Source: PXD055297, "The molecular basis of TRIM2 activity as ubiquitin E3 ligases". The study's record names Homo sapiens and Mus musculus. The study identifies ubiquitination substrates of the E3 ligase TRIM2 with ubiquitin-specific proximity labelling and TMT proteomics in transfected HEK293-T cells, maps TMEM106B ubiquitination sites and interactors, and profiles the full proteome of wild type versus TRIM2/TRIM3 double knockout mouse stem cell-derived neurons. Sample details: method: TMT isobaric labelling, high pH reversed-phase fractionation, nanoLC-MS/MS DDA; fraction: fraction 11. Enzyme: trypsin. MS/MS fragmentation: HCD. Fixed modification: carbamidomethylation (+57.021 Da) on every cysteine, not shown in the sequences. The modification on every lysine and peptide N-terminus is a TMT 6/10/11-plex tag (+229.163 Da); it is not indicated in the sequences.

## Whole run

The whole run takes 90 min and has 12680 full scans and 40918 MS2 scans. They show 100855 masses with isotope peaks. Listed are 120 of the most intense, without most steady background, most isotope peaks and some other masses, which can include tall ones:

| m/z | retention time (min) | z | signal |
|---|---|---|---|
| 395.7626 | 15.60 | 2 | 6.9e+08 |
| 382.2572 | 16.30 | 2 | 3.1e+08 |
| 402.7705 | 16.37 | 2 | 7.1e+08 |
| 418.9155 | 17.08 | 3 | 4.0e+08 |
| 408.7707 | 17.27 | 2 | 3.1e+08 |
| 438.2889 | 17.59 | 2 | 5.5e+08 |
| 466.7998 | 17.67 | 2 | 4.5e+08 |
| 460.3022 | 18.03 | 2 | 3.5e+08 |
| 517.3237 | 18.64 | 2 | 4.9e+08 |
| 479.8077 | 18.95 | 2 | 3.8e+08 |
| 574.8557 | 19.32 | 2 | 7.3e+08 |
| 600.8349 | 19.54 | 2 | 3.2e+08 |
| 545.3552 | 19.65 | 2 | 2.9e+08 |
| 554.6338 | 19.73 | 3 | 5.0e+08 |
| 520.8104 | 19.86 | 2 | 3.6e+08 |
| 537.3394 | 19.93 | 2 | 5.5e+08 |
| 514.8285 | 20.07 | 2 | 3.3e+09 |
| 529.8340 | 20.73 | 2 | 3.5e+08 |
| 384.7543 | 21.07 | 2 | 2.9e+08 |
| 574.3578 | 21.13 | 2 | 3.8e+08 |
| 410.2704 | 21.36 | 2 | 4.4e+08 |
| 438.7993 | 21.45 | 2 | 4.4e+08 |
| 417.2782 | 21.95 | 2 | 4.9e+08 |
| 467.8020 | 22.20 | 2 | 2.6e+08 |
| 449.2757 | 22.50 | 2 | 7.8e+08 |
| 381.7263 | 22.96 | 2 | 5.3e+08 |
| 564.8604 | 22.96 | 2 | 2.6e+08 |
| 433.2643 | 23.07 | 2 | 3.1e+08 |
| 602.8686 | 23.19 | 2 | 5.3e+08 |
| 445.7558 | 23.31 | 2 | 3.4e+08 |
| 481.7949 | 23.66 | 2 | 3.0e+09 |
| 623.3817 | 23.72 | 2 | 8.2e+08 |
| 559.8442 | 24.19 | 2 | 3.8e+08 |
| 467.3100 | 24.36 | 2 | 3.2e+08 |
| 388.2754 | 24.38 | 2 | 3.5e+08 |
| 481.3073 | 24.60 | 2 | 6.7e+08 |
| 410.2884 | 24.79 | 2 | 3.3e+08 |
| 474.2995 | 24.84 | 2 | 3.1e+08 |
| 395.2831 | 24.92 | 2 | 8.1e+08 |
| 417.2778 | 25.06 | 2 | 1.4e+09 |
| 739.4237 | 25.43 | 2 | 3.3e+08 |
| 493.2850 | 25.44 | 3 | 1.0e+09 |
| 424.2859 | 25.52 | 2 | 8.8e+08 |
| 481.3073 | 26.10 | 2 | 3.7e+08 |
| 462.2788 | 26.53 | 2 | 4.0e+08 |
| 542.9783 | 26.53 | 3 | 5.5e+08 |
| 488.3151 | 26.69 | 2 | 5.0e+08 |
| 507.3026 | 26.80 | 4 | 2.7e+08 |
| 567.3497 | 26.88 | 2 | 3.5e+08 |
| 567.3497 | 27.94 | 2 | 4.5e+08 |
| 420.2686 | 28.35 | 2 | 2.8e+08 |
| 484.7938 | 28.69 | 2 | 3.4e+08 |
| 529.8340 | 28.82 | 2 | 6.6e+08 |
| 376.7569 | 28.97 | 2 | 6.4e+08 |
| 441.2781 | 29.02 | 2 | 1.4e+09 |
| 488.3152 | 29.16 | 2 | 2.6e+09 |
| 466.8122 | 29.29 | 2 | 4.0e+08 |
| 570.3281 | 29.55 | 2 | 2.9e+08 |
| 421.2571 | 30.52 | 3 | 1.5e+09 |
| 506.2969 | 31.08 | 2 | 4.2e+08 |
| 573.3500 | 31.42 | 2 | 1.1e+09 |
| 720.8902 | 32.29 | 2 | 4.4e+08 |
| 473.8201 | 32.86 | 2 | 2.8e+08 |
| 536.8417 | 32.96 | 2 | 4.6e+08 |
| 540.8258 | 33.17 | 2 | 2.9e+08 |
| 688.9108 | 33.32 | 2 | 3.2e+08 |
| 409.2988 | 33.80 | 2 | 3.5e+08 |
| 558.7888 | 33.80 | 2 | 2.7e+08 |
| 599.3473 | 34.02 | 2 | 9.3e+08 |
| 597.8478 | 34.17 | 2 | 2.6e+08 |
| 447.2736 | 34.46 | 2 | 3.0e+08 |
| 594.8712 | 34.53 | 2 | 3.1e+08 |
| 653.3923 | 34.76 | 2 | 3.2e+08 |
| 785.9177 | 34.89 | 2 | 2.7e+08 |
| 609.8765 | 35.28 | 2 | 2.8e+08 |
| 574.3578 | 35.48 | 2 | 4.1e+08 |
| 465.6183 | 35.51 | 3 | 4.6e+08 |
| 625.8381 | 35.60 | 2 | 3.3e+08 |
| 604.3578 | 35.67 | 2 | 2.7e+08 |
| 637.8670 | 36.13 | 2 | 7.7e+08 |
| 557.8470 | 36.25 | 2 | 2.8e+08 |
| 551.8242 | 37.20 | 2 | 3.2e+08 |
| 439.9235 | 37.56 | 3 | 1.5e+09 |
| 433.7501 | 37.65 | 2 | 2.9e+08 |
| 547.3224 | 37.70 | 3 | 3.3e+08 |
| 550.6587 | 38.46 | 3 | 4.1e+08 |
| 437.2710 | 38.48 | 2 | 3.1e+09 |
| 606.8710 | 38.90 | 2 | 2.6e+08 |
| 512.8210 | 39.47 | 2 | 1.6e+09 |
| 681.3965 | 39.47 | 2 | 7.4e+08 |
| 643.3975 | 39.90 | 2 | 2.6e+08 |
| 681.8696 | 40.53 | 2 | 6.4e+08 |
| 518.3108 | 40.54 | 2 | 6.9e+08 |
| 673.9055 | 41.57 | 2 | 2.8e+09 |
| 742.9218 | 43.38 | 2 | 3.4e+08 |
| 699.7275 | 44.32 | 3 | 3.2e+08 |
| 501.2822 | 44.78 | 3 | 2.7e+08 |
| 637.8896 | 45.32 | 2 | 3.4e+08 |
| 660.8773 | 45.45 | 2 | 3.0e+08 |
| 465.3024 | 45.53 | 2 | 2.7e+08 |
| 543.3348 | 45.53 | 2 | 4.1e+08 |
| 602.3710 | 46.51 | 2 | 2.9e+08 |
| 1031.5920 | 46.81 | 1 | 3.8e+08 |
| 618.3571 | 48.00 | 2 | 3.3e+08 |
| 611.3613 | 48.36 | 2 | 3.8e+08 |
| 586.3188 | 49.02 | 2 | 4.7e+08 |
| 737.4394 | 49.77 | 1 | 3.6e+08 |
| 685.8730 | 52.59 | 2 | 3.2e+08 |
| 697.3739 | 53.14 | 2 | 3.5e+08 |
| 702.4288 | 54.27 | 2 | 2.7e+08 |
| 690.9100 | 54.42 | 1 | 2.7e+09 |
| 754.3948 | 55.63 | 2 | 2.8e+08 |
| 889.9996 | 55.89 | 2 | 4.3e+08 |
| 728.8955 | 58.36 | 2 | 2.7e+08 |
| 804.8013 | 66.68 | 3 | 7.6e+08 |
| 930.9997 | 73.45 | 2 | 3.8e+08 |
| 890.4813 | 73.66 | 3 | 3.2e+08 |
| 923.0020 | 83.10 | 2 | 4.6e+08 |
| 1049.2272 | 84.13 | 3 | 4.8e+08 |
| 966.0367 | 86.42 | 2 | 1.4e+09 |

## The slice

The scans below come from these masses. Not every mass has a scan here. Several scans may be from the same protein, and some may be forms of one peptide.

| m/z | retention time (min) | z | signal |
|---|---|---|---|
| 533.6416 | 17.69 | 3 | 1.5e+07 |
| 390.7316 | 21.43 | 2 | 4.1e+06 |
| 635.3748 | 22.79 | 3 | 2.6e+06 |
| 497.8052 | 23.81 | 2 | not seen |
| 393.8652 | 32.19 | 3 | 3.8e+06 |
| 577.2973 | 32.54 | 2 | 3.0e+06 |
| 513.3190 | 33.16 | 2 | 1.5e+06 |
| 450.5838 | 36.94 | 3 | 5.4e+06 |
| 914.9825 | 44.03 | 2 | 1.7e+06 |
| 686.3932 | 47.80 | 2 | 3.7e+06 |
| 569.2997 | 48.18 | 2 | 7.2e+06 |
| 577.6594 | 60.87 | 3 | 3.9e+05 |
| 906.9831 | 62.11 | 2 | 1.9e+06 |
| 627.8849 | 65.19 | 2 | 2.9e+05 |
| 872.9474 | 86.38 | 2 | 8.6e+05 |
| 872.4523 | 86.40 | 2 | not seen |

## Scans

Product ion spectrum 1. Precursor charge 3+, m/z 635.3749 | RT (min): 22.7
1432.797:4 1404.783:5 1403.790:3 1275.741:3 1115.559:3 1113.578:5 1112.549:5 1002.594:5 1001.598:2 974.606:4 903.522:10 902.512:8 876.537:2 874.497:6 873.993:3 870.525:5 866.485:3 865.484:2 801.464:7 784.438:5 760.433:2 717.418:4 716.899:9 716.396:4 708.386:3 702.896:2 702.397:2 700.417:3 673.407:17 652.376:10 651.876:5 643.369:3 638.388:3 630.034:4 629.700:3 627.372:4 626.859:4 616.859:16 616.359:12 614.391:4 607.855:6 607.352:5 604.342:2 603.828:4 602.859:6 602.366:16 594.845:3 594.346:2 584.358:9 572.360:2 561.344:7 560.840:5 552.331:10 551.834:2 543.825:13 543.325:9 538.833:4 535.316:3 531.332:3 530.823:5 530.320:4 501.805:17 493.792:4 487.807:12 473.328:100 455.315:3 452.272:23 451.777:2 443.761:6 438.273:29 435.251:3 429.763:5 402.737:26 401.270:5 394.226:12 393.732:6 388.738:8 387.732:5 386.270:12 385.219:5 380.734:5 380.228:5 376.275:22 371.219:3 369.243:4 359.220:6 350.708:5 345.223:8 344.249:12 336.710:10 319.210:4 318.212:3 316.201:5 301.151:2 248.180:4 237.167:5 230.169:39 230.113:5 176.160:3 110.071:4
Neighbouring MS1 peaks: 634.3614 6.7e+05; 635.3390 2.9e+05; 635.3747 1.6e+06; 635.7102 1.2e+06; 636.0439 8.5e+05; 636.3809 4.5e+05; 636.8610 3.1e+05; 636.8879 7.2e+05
Call: RPPHSVVTQAEPK [99%]
From: Cytoskeleton-associated protein 2 (Ckap2, Q3V1H1)
What each peak is: 473.33 (y2+), 230.17 (whole tag), 402.74 (b5++), 452.27 (b6++), 376.28 (y1+), 501.81 (b7++), 673.41 (y4+), 616.86 (b9++ 13C), 602.37 (y3+), 543.83 (b8-H2O++ 13C), 386.27 (b1+), 394.23 (b5-NH3++), 616.36 (b9++), 552.33 (b8++), 543.33 (b8-H2O++), 584.36 (y3-H2O+), 902.51 (y6+), 801.46 (y5+), 443.76 (b6-NH3++), 607.86 (b9-H2O++ 13C), 393.73 (b5-H2O++), 359.22 (b4++), 237.17 (y2++), 607.35 (b9-H2O++), 230.11 (internal TQ), 1404.78 (y11-H2O+ 13C), 784.44 (y5-NH3+), 1002.59 (b7+), 350.71 (b4-NH3++), 651.88 (b10++), 716.40 (b11++), 974.61 (a7+), 630.03 (prec-NH3+++ 13C), 110.07 (imm H), 1403.79 (y11-H2O+), 629.70 (prec-NH3+++), 455.32 (y2-H2O+), 643.37 (b10-NH3++), 702.90 (y11-H2O++ 13C), 301.15 (internal TQA), 702.40 (y11-H2O++), 594.35 (y9++)

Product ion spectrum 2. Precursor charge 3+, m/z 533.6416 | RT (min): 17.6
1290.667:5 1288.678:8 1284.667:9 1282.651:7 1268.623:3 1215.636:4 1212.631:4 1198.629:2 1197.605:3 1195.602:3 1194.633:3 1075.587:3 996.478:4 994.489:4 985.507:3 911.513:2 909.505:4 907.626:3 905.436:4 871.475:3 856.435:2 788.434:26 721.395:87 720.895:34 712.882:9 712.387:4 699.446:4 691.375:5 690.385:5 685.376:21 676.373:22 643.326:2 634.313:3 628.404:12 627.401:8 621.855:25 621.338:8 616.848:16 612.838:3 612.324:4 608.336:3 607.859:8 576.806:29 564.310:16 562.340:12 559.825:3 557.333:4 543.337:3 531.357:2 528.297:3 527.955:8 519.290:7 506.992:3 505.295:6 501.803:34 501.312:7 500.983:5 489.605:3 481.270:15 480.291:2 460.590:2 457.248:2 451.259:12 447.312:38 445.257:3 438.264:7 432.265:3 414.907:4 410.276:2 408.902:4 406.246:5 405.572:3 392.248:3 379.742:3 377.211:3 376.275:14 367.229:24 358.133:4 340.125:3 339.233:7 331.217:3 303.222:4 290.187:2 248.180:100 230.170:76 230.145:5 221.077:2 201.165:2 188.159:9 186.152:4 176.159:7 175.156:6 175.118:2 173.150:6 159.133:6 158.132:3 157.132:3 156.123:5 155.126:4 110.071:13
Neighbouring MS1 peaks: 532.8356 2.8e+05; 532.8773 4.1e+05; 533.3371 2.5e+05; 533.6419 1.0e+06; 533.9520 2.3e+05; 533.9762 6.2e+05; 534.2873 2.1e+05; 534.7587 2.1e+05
Call: none found

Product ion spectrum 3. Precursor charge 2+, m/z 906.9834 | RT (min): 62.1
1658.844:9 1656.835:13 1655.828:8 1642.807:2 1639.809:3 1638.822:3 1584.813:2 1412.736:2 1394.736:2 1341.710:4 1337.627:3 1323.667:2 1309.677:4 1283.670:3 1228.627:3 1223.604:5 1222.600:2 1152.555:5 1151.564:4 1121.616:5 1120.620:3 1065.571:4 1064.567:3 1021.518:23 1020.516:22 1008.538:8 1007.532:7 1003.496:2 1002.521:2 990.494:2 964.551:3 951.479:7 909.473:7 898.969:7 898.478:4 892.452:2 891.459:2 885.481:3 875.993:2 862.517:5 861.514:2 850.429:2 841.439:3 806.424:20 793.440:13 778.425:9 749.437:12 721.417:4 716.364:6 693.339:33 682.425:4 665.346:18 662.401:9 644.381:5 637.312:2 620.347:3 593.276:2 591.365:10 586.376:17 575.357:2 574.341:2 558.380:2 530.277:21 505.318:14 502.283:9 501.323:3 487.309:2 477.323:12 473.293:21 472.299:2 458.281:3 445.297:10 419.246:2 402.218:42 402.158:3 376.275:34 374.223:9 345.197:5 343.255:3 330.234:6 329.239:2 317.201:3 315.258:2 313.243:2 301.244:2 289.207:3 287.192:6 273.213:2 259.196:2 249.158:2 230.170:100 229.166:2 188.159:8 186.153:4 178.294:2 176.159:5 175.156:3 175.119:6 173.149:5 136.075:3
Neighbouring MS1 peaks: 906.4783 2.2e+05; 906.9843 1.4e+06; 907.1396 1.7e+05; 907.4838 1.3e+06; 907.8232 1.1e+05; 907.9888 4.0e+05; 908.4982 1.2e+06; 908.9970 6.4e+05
Call: GDQYIVDMANTK [99%]
From: WD repeat-containing protein 70 (Wdr70, Q3TWF6)
What each peak is: 230.17 (whole tag), 402.22 (b2+), 376.28 (y1+), 693.34 (b4+), 1021.52 (b7+ 13C), 1020.52 (b7+), 530.28 (b3+), 806.42 (b5+), 665.35 (a4+), 793.44 (y5+), 477.32 (y2+), 591.37 (y3+), 374.22 (a2+), 778.43 (a5+), 662.40 (y4+), 502.28 (a3+), 1008.54 (y7+ 13C), 1007.53 (y7+), 287.19 (b1+), 898.48 (prec-NH3++), 1151.56 (b8+), 1120.62 (y8+), 136.08 (imm Y), 1222.60 (b9+), 259.20 (a1+), 574.34 (y3-NH3+), 1003.50 (b7-NH3+)

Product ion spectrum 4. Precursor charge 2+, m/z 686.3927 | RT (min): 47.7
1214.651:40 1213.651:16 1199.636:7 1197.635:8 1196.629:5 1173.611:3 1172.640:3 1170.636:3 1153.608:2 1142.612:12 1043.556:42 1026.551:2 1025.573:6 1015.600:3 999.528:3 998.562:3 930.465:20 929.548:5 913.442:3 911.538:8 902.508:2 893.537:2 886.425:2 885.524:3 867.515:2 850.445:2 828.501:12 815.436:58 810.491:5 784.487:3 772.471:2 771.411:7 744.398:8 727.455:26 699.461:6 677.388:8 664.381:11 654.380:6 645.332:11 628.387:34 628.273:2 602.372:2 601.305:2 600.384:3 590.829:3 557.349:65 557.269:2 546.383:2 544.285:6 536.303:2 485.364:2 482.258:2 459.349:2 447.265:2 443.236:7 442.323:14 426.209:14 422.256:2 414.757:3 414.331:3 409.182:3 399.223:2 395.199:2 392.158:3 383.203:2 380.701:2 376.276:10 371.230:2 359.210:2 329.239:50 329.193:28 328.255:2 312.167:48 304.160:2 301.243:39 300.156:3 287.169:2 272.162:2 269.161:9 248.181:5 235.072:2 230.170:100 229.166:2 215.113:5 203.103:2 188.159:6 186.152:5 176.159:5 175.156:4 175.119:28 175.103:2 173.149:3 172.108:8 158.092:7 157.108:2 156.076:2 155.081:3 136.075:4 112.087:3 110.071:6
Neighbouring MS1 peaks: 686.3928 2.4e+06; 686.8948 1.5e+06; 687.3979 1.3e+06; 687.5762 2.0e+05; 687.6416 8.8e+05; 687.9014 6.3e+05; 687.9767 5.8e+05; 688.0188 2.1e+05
Call: VLDAVTTNPGR [99%]
From: tRNA (guanine(26)-N(2))-dimethyltransferase (Trmt1, Q3TX08)
What each peak is: 230.17 (whole tag), 557.35 (b3+), 815.44 (y8+), 329.24 (b1+), 312.17 (y3-NH3+), 1043.56 (y10+), 301.24 (a1+), 628.39 (b4+), 329.19 (y3+), 175.12 (y1+), 727.46 (b5+), 930.47 (y9+), 442.32 (b2+), 426.21 (y4-NH3+), 828.50 (b6+), 645.33 (y6+), 744.40 (y7+), 677.39 (prec-H2O++), 911.54 (b7-H2O+), 443.24 (y4+), 158.09 (y1-NH3+), 699.46 (a5+), 544.29 (y5+), 215.11 (y2-NH3+), 810.49 (b6-H2O+), 929.55 (b7+), 112.09 (imm R-NH3), 155.08 (internal PG), 300.16 (internal LDA), 414.33 (a2+), 913.44 (y9-NH3+), 157.11 (y1-H2O+), 272.16 (internal AVT), 399.22 (internal LDAV), 203.10 (internal TT)

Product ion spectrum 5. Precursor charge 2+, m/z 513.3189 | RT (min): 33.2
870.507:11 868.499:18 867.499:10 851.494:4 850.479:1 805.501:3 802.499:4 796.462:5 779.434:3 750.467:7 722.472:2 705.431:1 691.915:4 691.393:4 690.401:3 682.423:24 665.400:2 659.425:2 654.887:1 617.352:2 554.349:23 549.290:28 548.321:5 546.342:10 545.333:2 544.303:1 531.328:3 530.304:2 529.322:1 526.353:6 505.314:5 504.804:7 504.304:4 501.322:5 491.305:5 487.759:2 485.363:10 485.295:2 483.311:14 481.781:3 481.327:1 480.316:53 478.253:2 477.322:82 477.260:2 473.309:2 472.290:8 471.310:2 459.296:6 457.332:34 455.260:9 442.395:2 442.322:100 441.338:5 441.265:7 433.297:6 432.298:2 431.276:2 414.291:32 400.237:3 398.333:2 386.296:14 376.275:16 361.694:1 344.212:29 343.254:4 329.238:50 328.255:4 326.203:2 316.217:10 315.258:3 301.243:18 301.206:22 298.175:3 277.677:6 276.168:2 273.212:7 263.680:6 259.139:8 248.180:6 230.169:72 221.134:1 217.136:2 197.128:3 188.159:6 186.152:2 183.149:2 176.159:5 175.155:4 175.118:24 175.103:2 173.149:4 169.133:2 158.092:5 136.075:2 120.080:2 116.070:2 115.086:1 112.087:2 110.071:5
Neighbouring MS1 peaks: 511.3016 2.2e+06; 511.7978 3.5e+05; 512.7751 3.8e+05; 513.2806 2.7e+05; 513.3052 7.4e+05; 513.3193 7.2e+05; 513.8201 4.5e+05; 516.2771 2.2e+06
Call: NPLPVTR [90%]
From: Cytoskeleton-associated protein 2 (Ckap2, Q3V1H1)
What each peak is: 230.17 (whole tag), 344.21 (b1+), 175.12 (y1+), 682.42 (y6+), 554.35 (b3+), 316.22 (a1+), 455.26 (y4-NH3+), 259.14 (y2-NH3+), 472.29 (y4+), 750.47 (b5+), 504.80 (prec-NH3++), 441.27 (b2+), 526.35 (a3+), 158.09 (y1-NH3+), 722.47 (a5+), 665.40 (y6-NH3+), 276.17 (y2+), 112.09 (imm R-NH3)

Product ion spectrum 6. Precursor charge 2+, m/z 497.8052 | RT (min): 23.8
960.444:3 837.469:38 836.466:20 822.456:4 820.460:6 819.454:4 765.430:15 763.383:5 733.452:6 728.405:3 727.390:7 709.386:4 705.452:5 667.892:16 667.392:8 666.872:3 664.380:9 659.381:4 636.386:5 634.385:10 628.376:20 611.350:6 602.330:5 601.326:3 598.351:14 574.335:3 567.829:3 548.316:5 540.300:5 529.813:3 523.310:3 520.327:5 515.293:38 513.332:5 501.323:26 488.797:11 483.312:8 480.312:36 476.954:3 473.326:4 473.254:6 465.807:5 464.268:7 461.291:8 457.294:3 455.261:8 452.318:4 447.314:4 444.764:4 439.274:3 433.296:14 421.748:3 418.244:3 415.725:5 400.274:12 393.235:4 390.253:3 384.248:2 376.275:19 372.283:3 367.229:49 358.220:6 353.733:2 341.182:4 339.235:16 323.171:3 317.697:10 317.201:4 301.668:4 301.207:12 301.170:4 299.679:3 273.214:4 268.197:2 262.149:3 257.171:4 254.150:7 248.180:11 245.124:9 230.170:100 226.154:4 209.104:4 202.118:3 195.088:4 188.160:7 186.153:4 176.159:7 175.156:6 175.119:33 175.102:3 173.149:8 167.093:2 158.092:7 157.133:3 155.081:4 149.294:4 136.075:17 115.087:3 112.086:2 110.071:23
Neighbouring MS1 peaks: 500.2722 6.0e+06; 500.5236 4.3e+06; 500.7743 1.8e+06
Call: HLPGVSR [99%]
From: Serine/threonine-protein phosphatase PGAM5, mitochondrial (Pgam5, Q8BX10)
What each peak is: 230.17 (whole tag), 367.23 (b1+), 515.29 (y5+), 480.31 (b2+), 175.12 (y1+), 110.07 (imm H), 628.38 (y6+), 339.24 (a1+), 488.80 (prec-H2O++), 317.70 (b4++), 634.39 (b4+), 245.12 (y2-NH3+), 158.09 (y1-NH3+), 254.15 (internal PGV), 611.35 (y6-NH3+), 733.45 (b5+), 341.18 (internal PGVS), 452.32 (a2+), 262.15 (y2+), 418.24 (y4+), 112.09 (imm R-NH3)

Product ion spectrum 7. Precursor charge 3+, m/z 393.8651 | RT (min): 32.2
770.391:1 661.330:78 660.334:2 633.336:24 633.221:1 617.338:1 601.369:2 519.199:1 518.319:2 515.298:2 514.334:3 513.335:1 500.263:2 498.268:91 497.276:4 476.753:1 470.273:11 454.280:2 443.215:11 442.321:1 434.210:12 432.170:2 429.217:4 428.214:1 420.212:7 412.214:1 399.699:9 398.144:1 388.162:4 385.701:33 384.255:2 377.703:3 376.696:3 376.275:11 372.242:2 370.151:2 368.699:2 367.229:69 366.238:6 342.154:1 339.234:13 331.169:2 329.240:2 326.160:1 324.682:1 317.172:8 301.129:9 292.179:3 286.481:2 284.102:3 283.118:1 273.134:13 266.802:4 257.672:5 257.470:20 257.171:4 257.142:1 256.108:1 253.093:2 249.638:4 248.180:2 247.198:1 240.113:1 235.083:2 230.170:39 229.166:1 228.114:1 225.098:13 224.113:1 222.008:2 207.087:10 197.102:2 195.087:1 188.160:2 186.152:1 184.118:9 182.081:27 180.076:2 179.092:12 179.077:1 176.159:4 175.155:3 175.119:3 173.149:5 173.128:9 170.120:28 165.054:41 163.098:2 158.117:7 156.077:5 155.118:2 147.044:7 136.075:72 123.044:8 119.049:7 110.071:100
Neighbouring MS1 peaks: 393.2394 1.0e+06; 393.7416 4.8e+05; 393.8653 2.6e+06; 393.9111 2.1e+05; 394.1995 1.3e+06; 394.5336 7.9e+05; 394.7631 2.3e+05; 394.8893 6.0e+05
Call: not identified

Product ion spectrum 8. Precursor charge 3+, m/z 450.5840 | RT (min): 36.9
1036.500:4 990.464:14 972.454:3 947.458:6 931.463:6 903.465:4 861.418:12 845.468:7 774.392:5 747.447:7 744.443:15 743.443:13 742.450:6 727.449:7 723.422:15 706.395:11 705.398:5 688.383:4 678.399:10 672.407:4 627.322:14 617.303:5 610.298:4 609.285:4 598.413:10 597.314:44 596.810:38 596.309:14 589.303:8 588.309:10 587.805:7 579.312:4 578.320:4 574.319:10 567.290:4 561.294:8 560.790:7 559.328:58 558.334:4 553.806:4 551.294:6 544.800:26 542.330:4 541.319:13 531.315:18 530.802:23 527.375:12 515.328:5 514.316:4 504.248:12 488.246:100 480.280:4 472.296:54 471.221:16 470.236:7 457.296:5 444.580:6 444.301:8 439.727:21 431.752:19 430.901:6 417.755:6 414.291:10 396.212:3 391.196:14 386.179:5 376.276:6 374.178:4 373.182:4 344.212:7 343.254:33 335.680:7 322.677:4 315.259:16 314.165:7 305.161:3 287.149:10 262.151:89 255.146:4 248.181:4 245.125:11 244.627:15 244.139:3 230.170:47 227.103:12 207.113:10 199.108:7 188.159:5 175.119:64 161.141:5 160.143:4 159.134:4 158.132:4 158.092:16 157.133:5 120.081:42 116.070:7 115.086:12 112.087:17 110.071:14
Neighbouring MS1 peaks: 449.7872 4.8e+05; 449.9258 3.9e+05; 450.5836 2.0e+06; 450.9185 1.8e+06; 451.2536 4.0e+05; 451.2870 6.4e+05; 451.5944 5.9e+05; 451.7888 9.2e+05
Call: LESFRPESR [99%]
From: Paladin (Pald1, P70261)
What each peak is: 488.25 (y4+), 262.15 (y2+), 175.12 (y1+), 559.33 (b3+), 472.30 (b2+), 230.17 (whole tag), 120.08 (imm F), 343.25 (b1+), 544.80 (b7++), 439.73 (y7++), 431.75 (b5++), 112.09 (imm R-NH3), 158.09 (y1-NH3+), 471.22 (y4-NH3+), 315.26 (a1+), 244.63 (y4++), 391.20 (y3+), 627.32 (y5-NH3+), 990.46 (y8-NH3+), 541.32 (b3-H2O+), 504.25 (y8++), 227.10 (internal PE), 861.42 (y7-NH3+), 706.40 (b4+), 245.13 (y2-NH3+), 678.40 (a4+), 444.30 (a2+), 845.47 (b5-NH3+), 199.11 (internal PE-CO), 470.24 (y4-H2O+), 314.17 (y5-NH3++), 444.58 (prec-H2O+++), 774.39 (y6-NH3+), 322.68 (y5++), 373.18 (y3-H2O+), 579.31 (b8-H2O++), 688.38 (b4-H2O+), 480.28 (b6++), 396.21 (y6++), 244.14 (y2-H2O+)

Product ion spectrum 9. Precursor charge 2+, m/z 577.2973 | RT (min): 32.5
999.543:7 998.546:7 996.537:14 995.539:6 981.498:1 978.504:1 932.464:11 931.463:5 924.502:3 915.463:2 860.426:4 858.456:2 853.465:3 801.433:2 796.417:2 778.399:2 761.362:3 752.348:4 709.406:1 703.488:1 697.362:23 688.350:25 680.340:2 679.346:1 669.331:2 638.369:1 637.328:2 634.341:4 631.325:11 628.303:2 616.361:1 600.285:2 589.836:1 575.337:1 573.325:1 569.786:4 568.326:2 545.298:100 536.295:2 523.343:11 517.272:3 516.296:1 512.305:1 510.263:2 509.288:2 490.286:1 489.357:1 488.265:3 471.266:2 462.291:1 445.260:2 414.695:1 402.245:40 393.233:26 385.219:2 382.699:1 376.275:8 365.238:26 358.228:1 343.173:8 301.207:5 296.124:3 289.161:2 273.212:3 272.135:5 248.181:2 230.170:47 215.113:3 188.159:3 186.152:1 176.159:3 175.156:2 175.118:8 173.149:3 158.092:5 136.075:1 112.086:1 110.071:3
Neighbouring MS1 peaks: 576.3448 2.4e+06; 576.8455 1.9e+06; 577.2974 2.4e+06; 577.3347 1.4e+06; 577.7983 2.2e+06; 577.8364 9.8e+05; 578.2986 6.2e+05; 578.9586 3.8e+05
Call: YPM(ox)DLGGR [99%]
From: Derlin-1 (Derl1, Q99J56)
What each peak is: 545.30 (prec-CH4SO++), 230.17 (whole tag), 402.25 (y4+), 365.24 (a1+), 393.23 (b1+), 688.35 (b4-CH4SO+), 697.36 (y7-CH4SO+), 175.12 (y1+), 158.09 (y1-NH3+), 272.14 (y3-NH3+), 752.35 (b4+), 517.27 (y5+), 215.11 (y2-NH3+), 761.36 (y7+), 385.22 (y4-NH3+), 858.46 (b6-CH4SO+), 801.43 (b5-CH4SO+), 637.33 (b3+), 289.16 (y3+), 573.33 (b3-CH4SO+), 462.29 (a2+), 112.09 (imm R-NH3), 490.29 (b2+), 136.08 (imm Y)

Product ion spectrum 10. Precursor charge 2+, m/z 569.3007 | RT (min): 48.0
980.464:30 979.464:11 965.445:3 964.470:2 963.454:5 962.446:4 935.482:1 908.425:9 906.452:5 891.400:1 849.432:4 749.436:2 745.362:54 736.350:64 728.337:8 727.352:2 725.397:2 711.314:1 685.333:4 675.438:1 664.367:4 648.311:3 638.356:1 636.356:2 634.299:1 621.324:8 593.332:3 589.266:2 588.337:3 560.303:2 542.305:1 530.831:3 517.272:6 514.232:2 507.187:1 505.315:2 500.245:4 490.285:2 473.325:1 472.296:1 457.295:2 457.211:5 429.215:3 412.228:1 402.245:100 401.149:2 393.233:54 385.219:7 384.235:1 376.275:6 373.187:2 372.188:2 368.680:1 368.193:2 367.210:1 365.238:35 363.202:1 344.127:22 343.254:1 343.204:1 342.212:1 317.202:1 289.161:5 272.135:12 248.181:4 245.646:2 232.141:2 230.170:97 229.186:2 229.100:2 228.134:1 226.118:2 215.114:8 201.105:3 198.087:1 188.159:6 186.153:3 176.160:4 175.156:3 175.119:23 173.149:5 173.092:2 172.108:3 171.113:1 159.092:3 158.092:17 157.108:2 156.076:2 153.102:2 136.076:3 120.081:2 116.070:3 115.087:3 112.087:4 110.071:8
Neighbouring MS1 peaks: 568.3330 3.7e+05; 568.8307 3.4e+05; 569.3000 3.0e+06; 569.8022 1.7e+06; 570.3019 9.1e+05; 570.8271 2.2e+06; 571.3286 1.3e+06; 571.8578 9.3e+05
Compared with scan 9, this peptide measures about 15.99 Da lighter. The peaks in common include scan 9's b1+, b2+, y1+, y3+, y4+ and y5+. Moved by the same mass: that scan's b3+ to 621.32, b4+ to 736.35, y7+ to 745.36.
Call: YPMDLGGR [99%]
From: Derlin-1 (Derl1, Q99J56)
What each peak is: 402.25 (y4+), 230.17 (whole tag), 736.35 (b4+), 745.36 (y7+), 393.23 (b1+), 365.24 (a1+), 175.12 (y1+), 344.13 (internal PMD), 158.09 (y1-NH3+), 272.14 (y3-NH3+), 621.32 (b3+), 728.34 (y7-NH3+), 215.11 (y2-NH3+), 385.22 (y4-NH3+), 517.27 (y5+), 289.16 (y3+), 457.21 (internal PMDL), 906.45 (b6+), 849.43 (b5+), 112.09 (imm R-NH3), 500.25 (y5-NH3+), 648.31 (y6+), 136.08 (imm Y), 201.11 (internal PM-CO), 593.33 (a3+), 490.29 (b2+), 514.23 (internal PMDLG), 232.14 (y2+), 229.10 (internal PM), 157.11 (y1-H2O+), 373.19 (y7++), 727.35 (y7-H2O+), 384.24 (y4-H2O+), 228.13 (internal LGG), 171.11 (internal LG)

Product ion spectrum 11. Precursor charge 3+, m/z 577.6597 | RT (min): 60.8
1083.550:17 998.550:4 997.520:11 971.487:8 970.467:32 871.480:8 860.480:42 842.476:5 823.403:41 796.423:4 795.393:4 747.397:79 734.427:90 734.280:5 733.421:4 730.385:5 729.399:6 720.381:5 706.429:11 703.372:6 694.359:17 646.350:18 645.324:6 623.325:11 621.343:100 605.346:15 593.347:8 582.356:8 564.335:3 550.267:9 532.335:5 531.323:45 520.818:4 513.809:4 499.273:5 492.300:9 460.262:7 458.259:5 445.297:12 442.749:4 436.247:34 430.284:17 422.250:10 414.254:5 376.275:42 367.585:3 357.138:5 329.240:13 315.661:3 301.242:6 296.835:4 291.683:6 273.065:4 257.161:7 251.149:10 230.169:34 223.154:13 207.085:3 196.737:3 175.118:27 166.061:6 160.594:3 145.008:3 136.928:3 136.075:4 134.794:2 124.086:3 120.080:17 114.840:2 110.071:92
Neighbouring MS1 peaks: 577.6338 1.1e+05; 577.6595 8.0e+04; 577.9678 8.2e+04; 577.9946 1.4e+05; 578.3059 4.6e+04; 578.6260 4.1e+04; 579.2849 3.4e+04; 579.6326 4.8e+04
Call: VYEIHITDASVVR [99%]
From: WD repeat-containing protein 70 (Wdr70, Q3TWF6)
What each peak is: 621.34 (b3+), 110.07 (imm H), 734.43 (b4+), 747.40 (y7+), 531.32 (y5+), 860.48 (y8+), 230.17 (whole tag), 436.25 (b5++), 175.12 (y1+), 646.35 (y6+), 223.15 (internal IH-CO), 329.24 (b1+), 706.43 (a4+), 251.15 (internal IH), 492.30 (b2+), 871.48 (b5+), 593.35 (a3+), 257.16 (y2-NH3+), 301.24 (a1+), 729.40 (b11++), 499.27 (y9++), 842.48 (y8-H2O+), 720.38 (b11-H2O++), 136.08 (imm Y)

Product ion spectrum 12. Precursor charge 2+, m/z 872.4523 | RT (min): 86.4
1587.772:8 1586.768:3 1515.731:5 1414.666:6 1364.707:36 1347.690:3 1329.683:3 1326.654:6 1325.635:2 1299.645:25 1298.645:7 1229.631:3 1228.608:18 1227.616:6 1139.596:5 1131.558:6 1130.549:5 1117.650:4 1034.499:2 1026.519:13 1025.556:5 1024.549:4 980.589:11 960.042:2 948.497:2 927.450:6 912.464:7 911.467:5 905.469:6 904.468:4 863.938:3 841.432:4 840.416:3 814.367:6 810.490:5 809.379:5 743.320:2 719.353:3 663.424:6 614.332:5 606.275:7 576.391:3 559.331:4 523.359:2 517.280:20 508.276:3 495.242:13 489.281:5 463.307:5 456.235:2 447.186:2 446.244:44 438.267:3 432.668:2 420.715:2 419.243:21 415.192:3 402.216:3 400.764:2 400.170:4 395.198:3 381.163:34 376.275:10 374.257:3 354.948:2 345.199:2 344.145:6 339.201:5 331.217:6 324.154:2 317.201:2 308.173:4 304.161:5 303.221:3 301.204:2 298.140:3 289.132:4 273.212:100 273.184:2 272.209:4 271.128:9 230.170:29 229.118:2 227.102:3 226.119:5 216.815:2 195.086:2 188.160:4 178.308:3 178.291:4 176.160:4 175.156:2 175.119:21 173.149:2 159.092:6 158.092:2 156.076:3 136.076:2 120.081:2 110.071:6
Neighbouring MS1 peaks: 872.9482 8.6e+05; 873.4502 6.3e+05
Call: TDAPPEALWDIMR [99%]
From: tRNA (guanine(26)-N(2))-dimethyltransferase (Trmt1, Q3TX08)
What each peak is: 446.24 (b2+), 230.17 (whole tag), 419.24 (y3+), 175.12 (y1+), 517.28 (b3+), 1298.65 (y11+), 331.22 (b1+), 159.09 (imm W), 1227.62 (y10+), 911.47 (b7+), 489.28 (a3+), 614.33 (b4+), 1025.56 (b8+ 13C), 904.47 (y7+), 289.13 (y2-NH3+), 1024.55 (b8+), 863.94 (prec-NH3++), 508.28 (internal PPEAL), 303.22 (a1+), 402.22 (y3-NH3+), 298.14 (internal PEA), 158.09 (y1-NH3+), 324.15 (internal PPE)

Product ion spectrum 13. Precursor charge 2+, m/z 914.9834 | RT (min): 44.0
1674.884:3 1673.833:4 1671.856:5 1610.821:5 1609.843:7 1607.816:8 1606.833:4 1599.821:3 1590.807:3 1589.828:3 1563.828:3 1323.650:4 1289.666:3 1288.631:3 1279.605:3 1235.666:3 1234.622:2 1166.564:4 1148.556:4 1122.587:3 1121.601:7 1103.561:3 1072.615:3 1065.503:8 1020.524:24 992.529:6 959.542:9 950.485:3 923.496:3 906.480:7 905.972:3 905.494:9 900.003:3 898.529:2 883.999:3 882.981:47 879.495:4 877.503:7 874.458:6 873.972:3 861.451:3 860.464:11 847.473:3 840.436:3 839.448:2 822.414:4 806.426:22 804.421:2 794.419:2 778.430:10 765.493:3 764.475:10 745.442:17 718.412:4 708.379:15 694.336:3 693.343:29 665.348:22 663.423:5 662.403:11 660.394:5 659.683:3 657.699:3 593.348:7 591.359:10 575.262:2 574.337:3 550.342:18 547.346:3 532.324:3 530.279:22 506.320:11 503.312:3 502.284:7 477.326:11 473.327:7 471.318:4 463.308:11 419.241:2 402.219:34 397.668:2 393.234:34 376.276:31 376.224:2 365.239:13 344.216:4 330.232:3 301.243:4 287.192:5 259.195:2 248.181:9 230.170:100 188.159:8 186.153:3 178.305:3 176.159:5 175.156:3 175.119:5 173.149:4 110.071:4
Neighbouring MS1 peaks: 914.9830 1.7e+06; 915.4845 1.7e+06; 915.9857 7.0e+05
Compared with scan 3, the neutral mass is about 16.00 Da heavier. The peaks in common include that scan's b2+, b3+, b4+, b5+, b7+, y1+, y2+ and y4+.
Call: GDQYIVDM(ox)ANTK [99%]
From: WD repeat-containing protein 70 (Wdr70, Q3TWF6)
What each peak is: 230.17 (whole tag), 882.98 (prec-CH4SO++), 402.22 (b2+), 376.28 (y1+), 693.34 (b4+), 1020.52 (b7+), 665.35 (a4+), 530.28 (b3+), 806.43 (b5+), 745.44 (y5-CH4SO+), 860.46 (y6-CH4SO+), 662.40 (y4+), 477.33 (y2+), 778.43 (a5+), 959.54 (y7-CH4SO+), 905.49 (b6+), 502.28 (a3+), 877.50 (a6+), 992.53 (a7+), 287.19 (b1+), 1072.62 (y8-CH4SO+), 1103.56 (b8-CH4SO+), 574.34 (y3-NH3+), 1288.63 (b10-CH4SO+), 905.97 (prec-H2O++), 259.20 (a1+), 376.22 (internal YIV)

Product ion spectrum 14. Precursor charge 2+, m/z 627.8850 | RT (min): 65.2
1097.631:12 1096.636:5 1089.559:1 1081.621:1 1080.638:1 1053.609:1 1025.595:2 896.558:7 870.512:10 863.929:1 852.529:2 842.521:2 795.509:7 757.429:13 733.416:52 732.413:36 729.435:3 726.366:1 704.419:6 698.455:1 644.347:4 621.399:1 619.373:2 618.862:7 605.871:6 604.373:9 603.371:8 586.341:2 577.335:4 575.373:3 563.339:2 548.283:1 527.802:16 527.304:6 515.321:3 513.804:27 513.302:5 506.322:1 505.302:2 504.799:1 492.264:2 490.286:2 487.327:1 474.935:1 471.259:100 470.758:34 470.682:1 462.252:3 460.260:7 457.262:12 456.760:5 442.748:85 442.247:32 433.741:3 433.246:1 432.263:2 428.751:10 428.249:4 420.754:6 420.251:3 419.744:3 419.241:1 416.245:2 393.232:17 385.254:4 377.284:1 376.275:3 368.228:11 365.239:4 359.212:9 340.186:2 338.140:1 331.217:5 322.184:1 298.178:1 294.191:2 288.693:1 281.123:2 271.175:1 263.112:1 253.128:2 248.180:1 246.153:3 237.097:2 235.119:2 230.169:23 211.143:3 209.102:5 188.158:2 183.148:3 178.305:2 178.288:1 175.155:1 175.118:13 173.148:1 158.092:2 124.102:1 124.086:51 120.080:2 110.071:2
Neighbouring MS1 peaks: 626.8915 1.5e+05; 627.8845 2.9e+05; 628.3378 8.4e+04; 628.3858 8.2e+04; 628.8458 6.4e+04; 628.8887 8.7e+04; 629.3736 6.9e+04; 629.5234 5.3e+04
Call: ETPSLLPLR [99%]
From: Paladin (Pald1, P70261)
What each peak is: 442.25 (b2-H2O+), 230.17 (whole tag), 175.12 (y1+), 757.43 (b5+), 368.23 (y3-NH3+), 870.51 (b6+), 359.21 (b1+), 795.51 (y7+), 460.26 (b2+), 896.56 (y8+), 331.22 (a1+), 644.35 (b4+), 385.25 (y3+), 729.44 (a5+), 432.26 (a2+), 619.37 (prec-NH3++), 842.52 (a6+), 158.09 (y1-NH3+), 271.18 (y2-NH3+), 1080.64 (b8+), 698.46 (y6+)

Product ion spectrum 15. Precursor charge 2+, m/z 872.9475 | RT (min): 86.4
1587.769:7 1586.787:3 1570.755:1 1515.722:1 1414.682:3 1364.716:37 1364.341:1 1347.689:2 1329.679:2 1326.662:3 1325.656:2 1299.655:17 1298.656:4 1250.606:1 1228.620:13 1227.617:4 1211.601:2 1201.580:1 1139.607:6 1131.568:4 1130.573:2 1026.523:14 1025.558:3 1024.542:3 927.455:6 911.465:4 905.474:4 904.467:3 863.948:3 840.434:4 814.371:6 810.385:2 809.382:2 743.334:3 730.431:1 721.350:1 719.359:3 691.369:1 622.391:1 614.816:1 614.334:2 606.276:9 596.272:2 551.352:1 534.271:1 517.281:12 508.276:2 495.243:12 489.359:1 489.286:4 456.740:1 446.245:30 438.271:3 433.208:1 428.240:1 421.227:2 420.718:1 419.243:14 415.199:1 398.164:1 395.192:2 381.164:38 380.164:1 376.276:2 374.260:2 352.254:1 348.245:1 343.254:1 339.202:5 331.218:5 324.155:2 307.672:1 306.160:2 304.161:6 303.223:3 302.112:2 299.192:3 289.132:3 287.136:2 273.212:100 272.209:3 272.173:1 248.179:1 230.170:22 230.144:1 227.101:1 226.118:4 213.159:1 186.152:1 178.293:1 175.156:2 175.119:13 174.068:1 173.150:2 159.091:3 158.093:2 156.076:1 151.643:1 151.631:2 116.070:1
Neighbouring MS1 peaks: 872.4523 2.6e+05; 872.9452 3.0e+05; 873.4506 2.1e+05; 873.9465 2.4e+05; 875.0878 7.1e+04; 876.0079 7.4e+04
Call: TDAPPEALWDIMR selected as M+1 [90%]
From: tRNA (guanine(26)-N(2))-dimethyltransferase (Trmt1, Q3TX08)
What each peak is: 446.25 (b2+), 230.17 (whole tag), 1299.66 (y11+ 13C), 419.24 (y3+), 175.12 (y1+), 1228.62 (y10+ 13C), 517.28 (b3+), 331.22 (b1+), 1227.62 (y10+), 905.47 (y7+ 13C), 1298.66 (y11+), 489.29 (a3+), 1131.57 (y9+ 13C), 840.43 (b6+), 911.47 (b7+), 1326.66 (b10+ 13C), 159.09 (imm W), 904.47 (y7+), 289.13 (y2-NH3+), 303.22 (a1+), 1024.54 (b8+), 614.33 (b4+), 508.28 (internal PPEAL), 1130.57 (y9+), 324.16 (internal PPE), 306.16 (y2+), 395.19 (internal APPE), 158.09 (y1-NH3+), 1325.66 (b10+), 534.27 (y4+), 415.20 (internal LWD)

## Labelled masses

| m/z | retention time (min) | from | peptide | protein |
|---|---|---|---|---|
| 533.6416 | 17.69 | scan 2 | no label | - |
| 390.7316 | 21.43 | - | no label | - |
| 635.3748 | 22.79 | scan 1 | RPPHSVVTQAEPK | Ckap2 |
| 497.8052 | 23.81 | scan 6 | HLPGVSR | Pgam5 |
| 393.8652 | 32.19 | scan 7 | no label | - |
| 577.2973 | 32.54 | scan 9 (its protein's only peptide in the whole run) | YPM(ox)DLGGR | Derl1 (rests on one peptide) |
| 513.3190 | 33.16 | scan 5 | NPLPVTR | Ckap2 |
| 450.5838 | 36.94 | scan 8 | LESFRPESR | Pald1 |
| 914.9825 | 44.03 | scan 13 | GDQYIVDM(ox)ANTK | Wdr70 |
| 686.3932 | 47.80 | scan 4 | VLDAVTTNPGR | Trmt1 |
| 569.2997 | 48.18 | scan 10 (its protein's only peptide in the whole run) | YPMDLGGR | Derl1 (rests on one peptide) |
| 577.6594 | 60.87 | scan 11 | VYEIHITDASVVR | Wdr70 |
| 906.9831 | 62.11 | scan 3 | GDQYIVDMANTK | Wdr70 |
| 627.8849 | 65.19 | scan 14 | ETPSLLPLR | Pald1 |
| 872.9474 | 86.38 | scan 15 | TDAPPEALWDIMR selected as M+1 | Trmt1 |
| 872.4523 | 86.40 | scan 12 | TDAPPEALWDIMR | Trmt1 |

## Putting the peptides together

- Scans 1 and 5: 2 peptides of Cytoskeleton-associated protein 2 (Ckap2, Q3V1H1). These scans cover residues 15-21 and 373-385 of its 664 residues.
- Scans 3, 11 and 13: 2 peptides of WD repeat-containing protein 70 (Wdr70, Q3TWF6). These scans cover residues 272-283 and 467-479 of its 657 residues.
- Scans 4, 12 and 15: 2 peptides of tRNA (guanine(26)-N(2))-dimethyltransferase (Trmt1, Q3TX08). These scans cover residues 410-420 and 487-499 of its 663 residues.
- Scans 8 and 14: 2 peptides of Paladin (Pald1, P70261). These scans cover residues 294-302 and 402-410 of its 859 residues.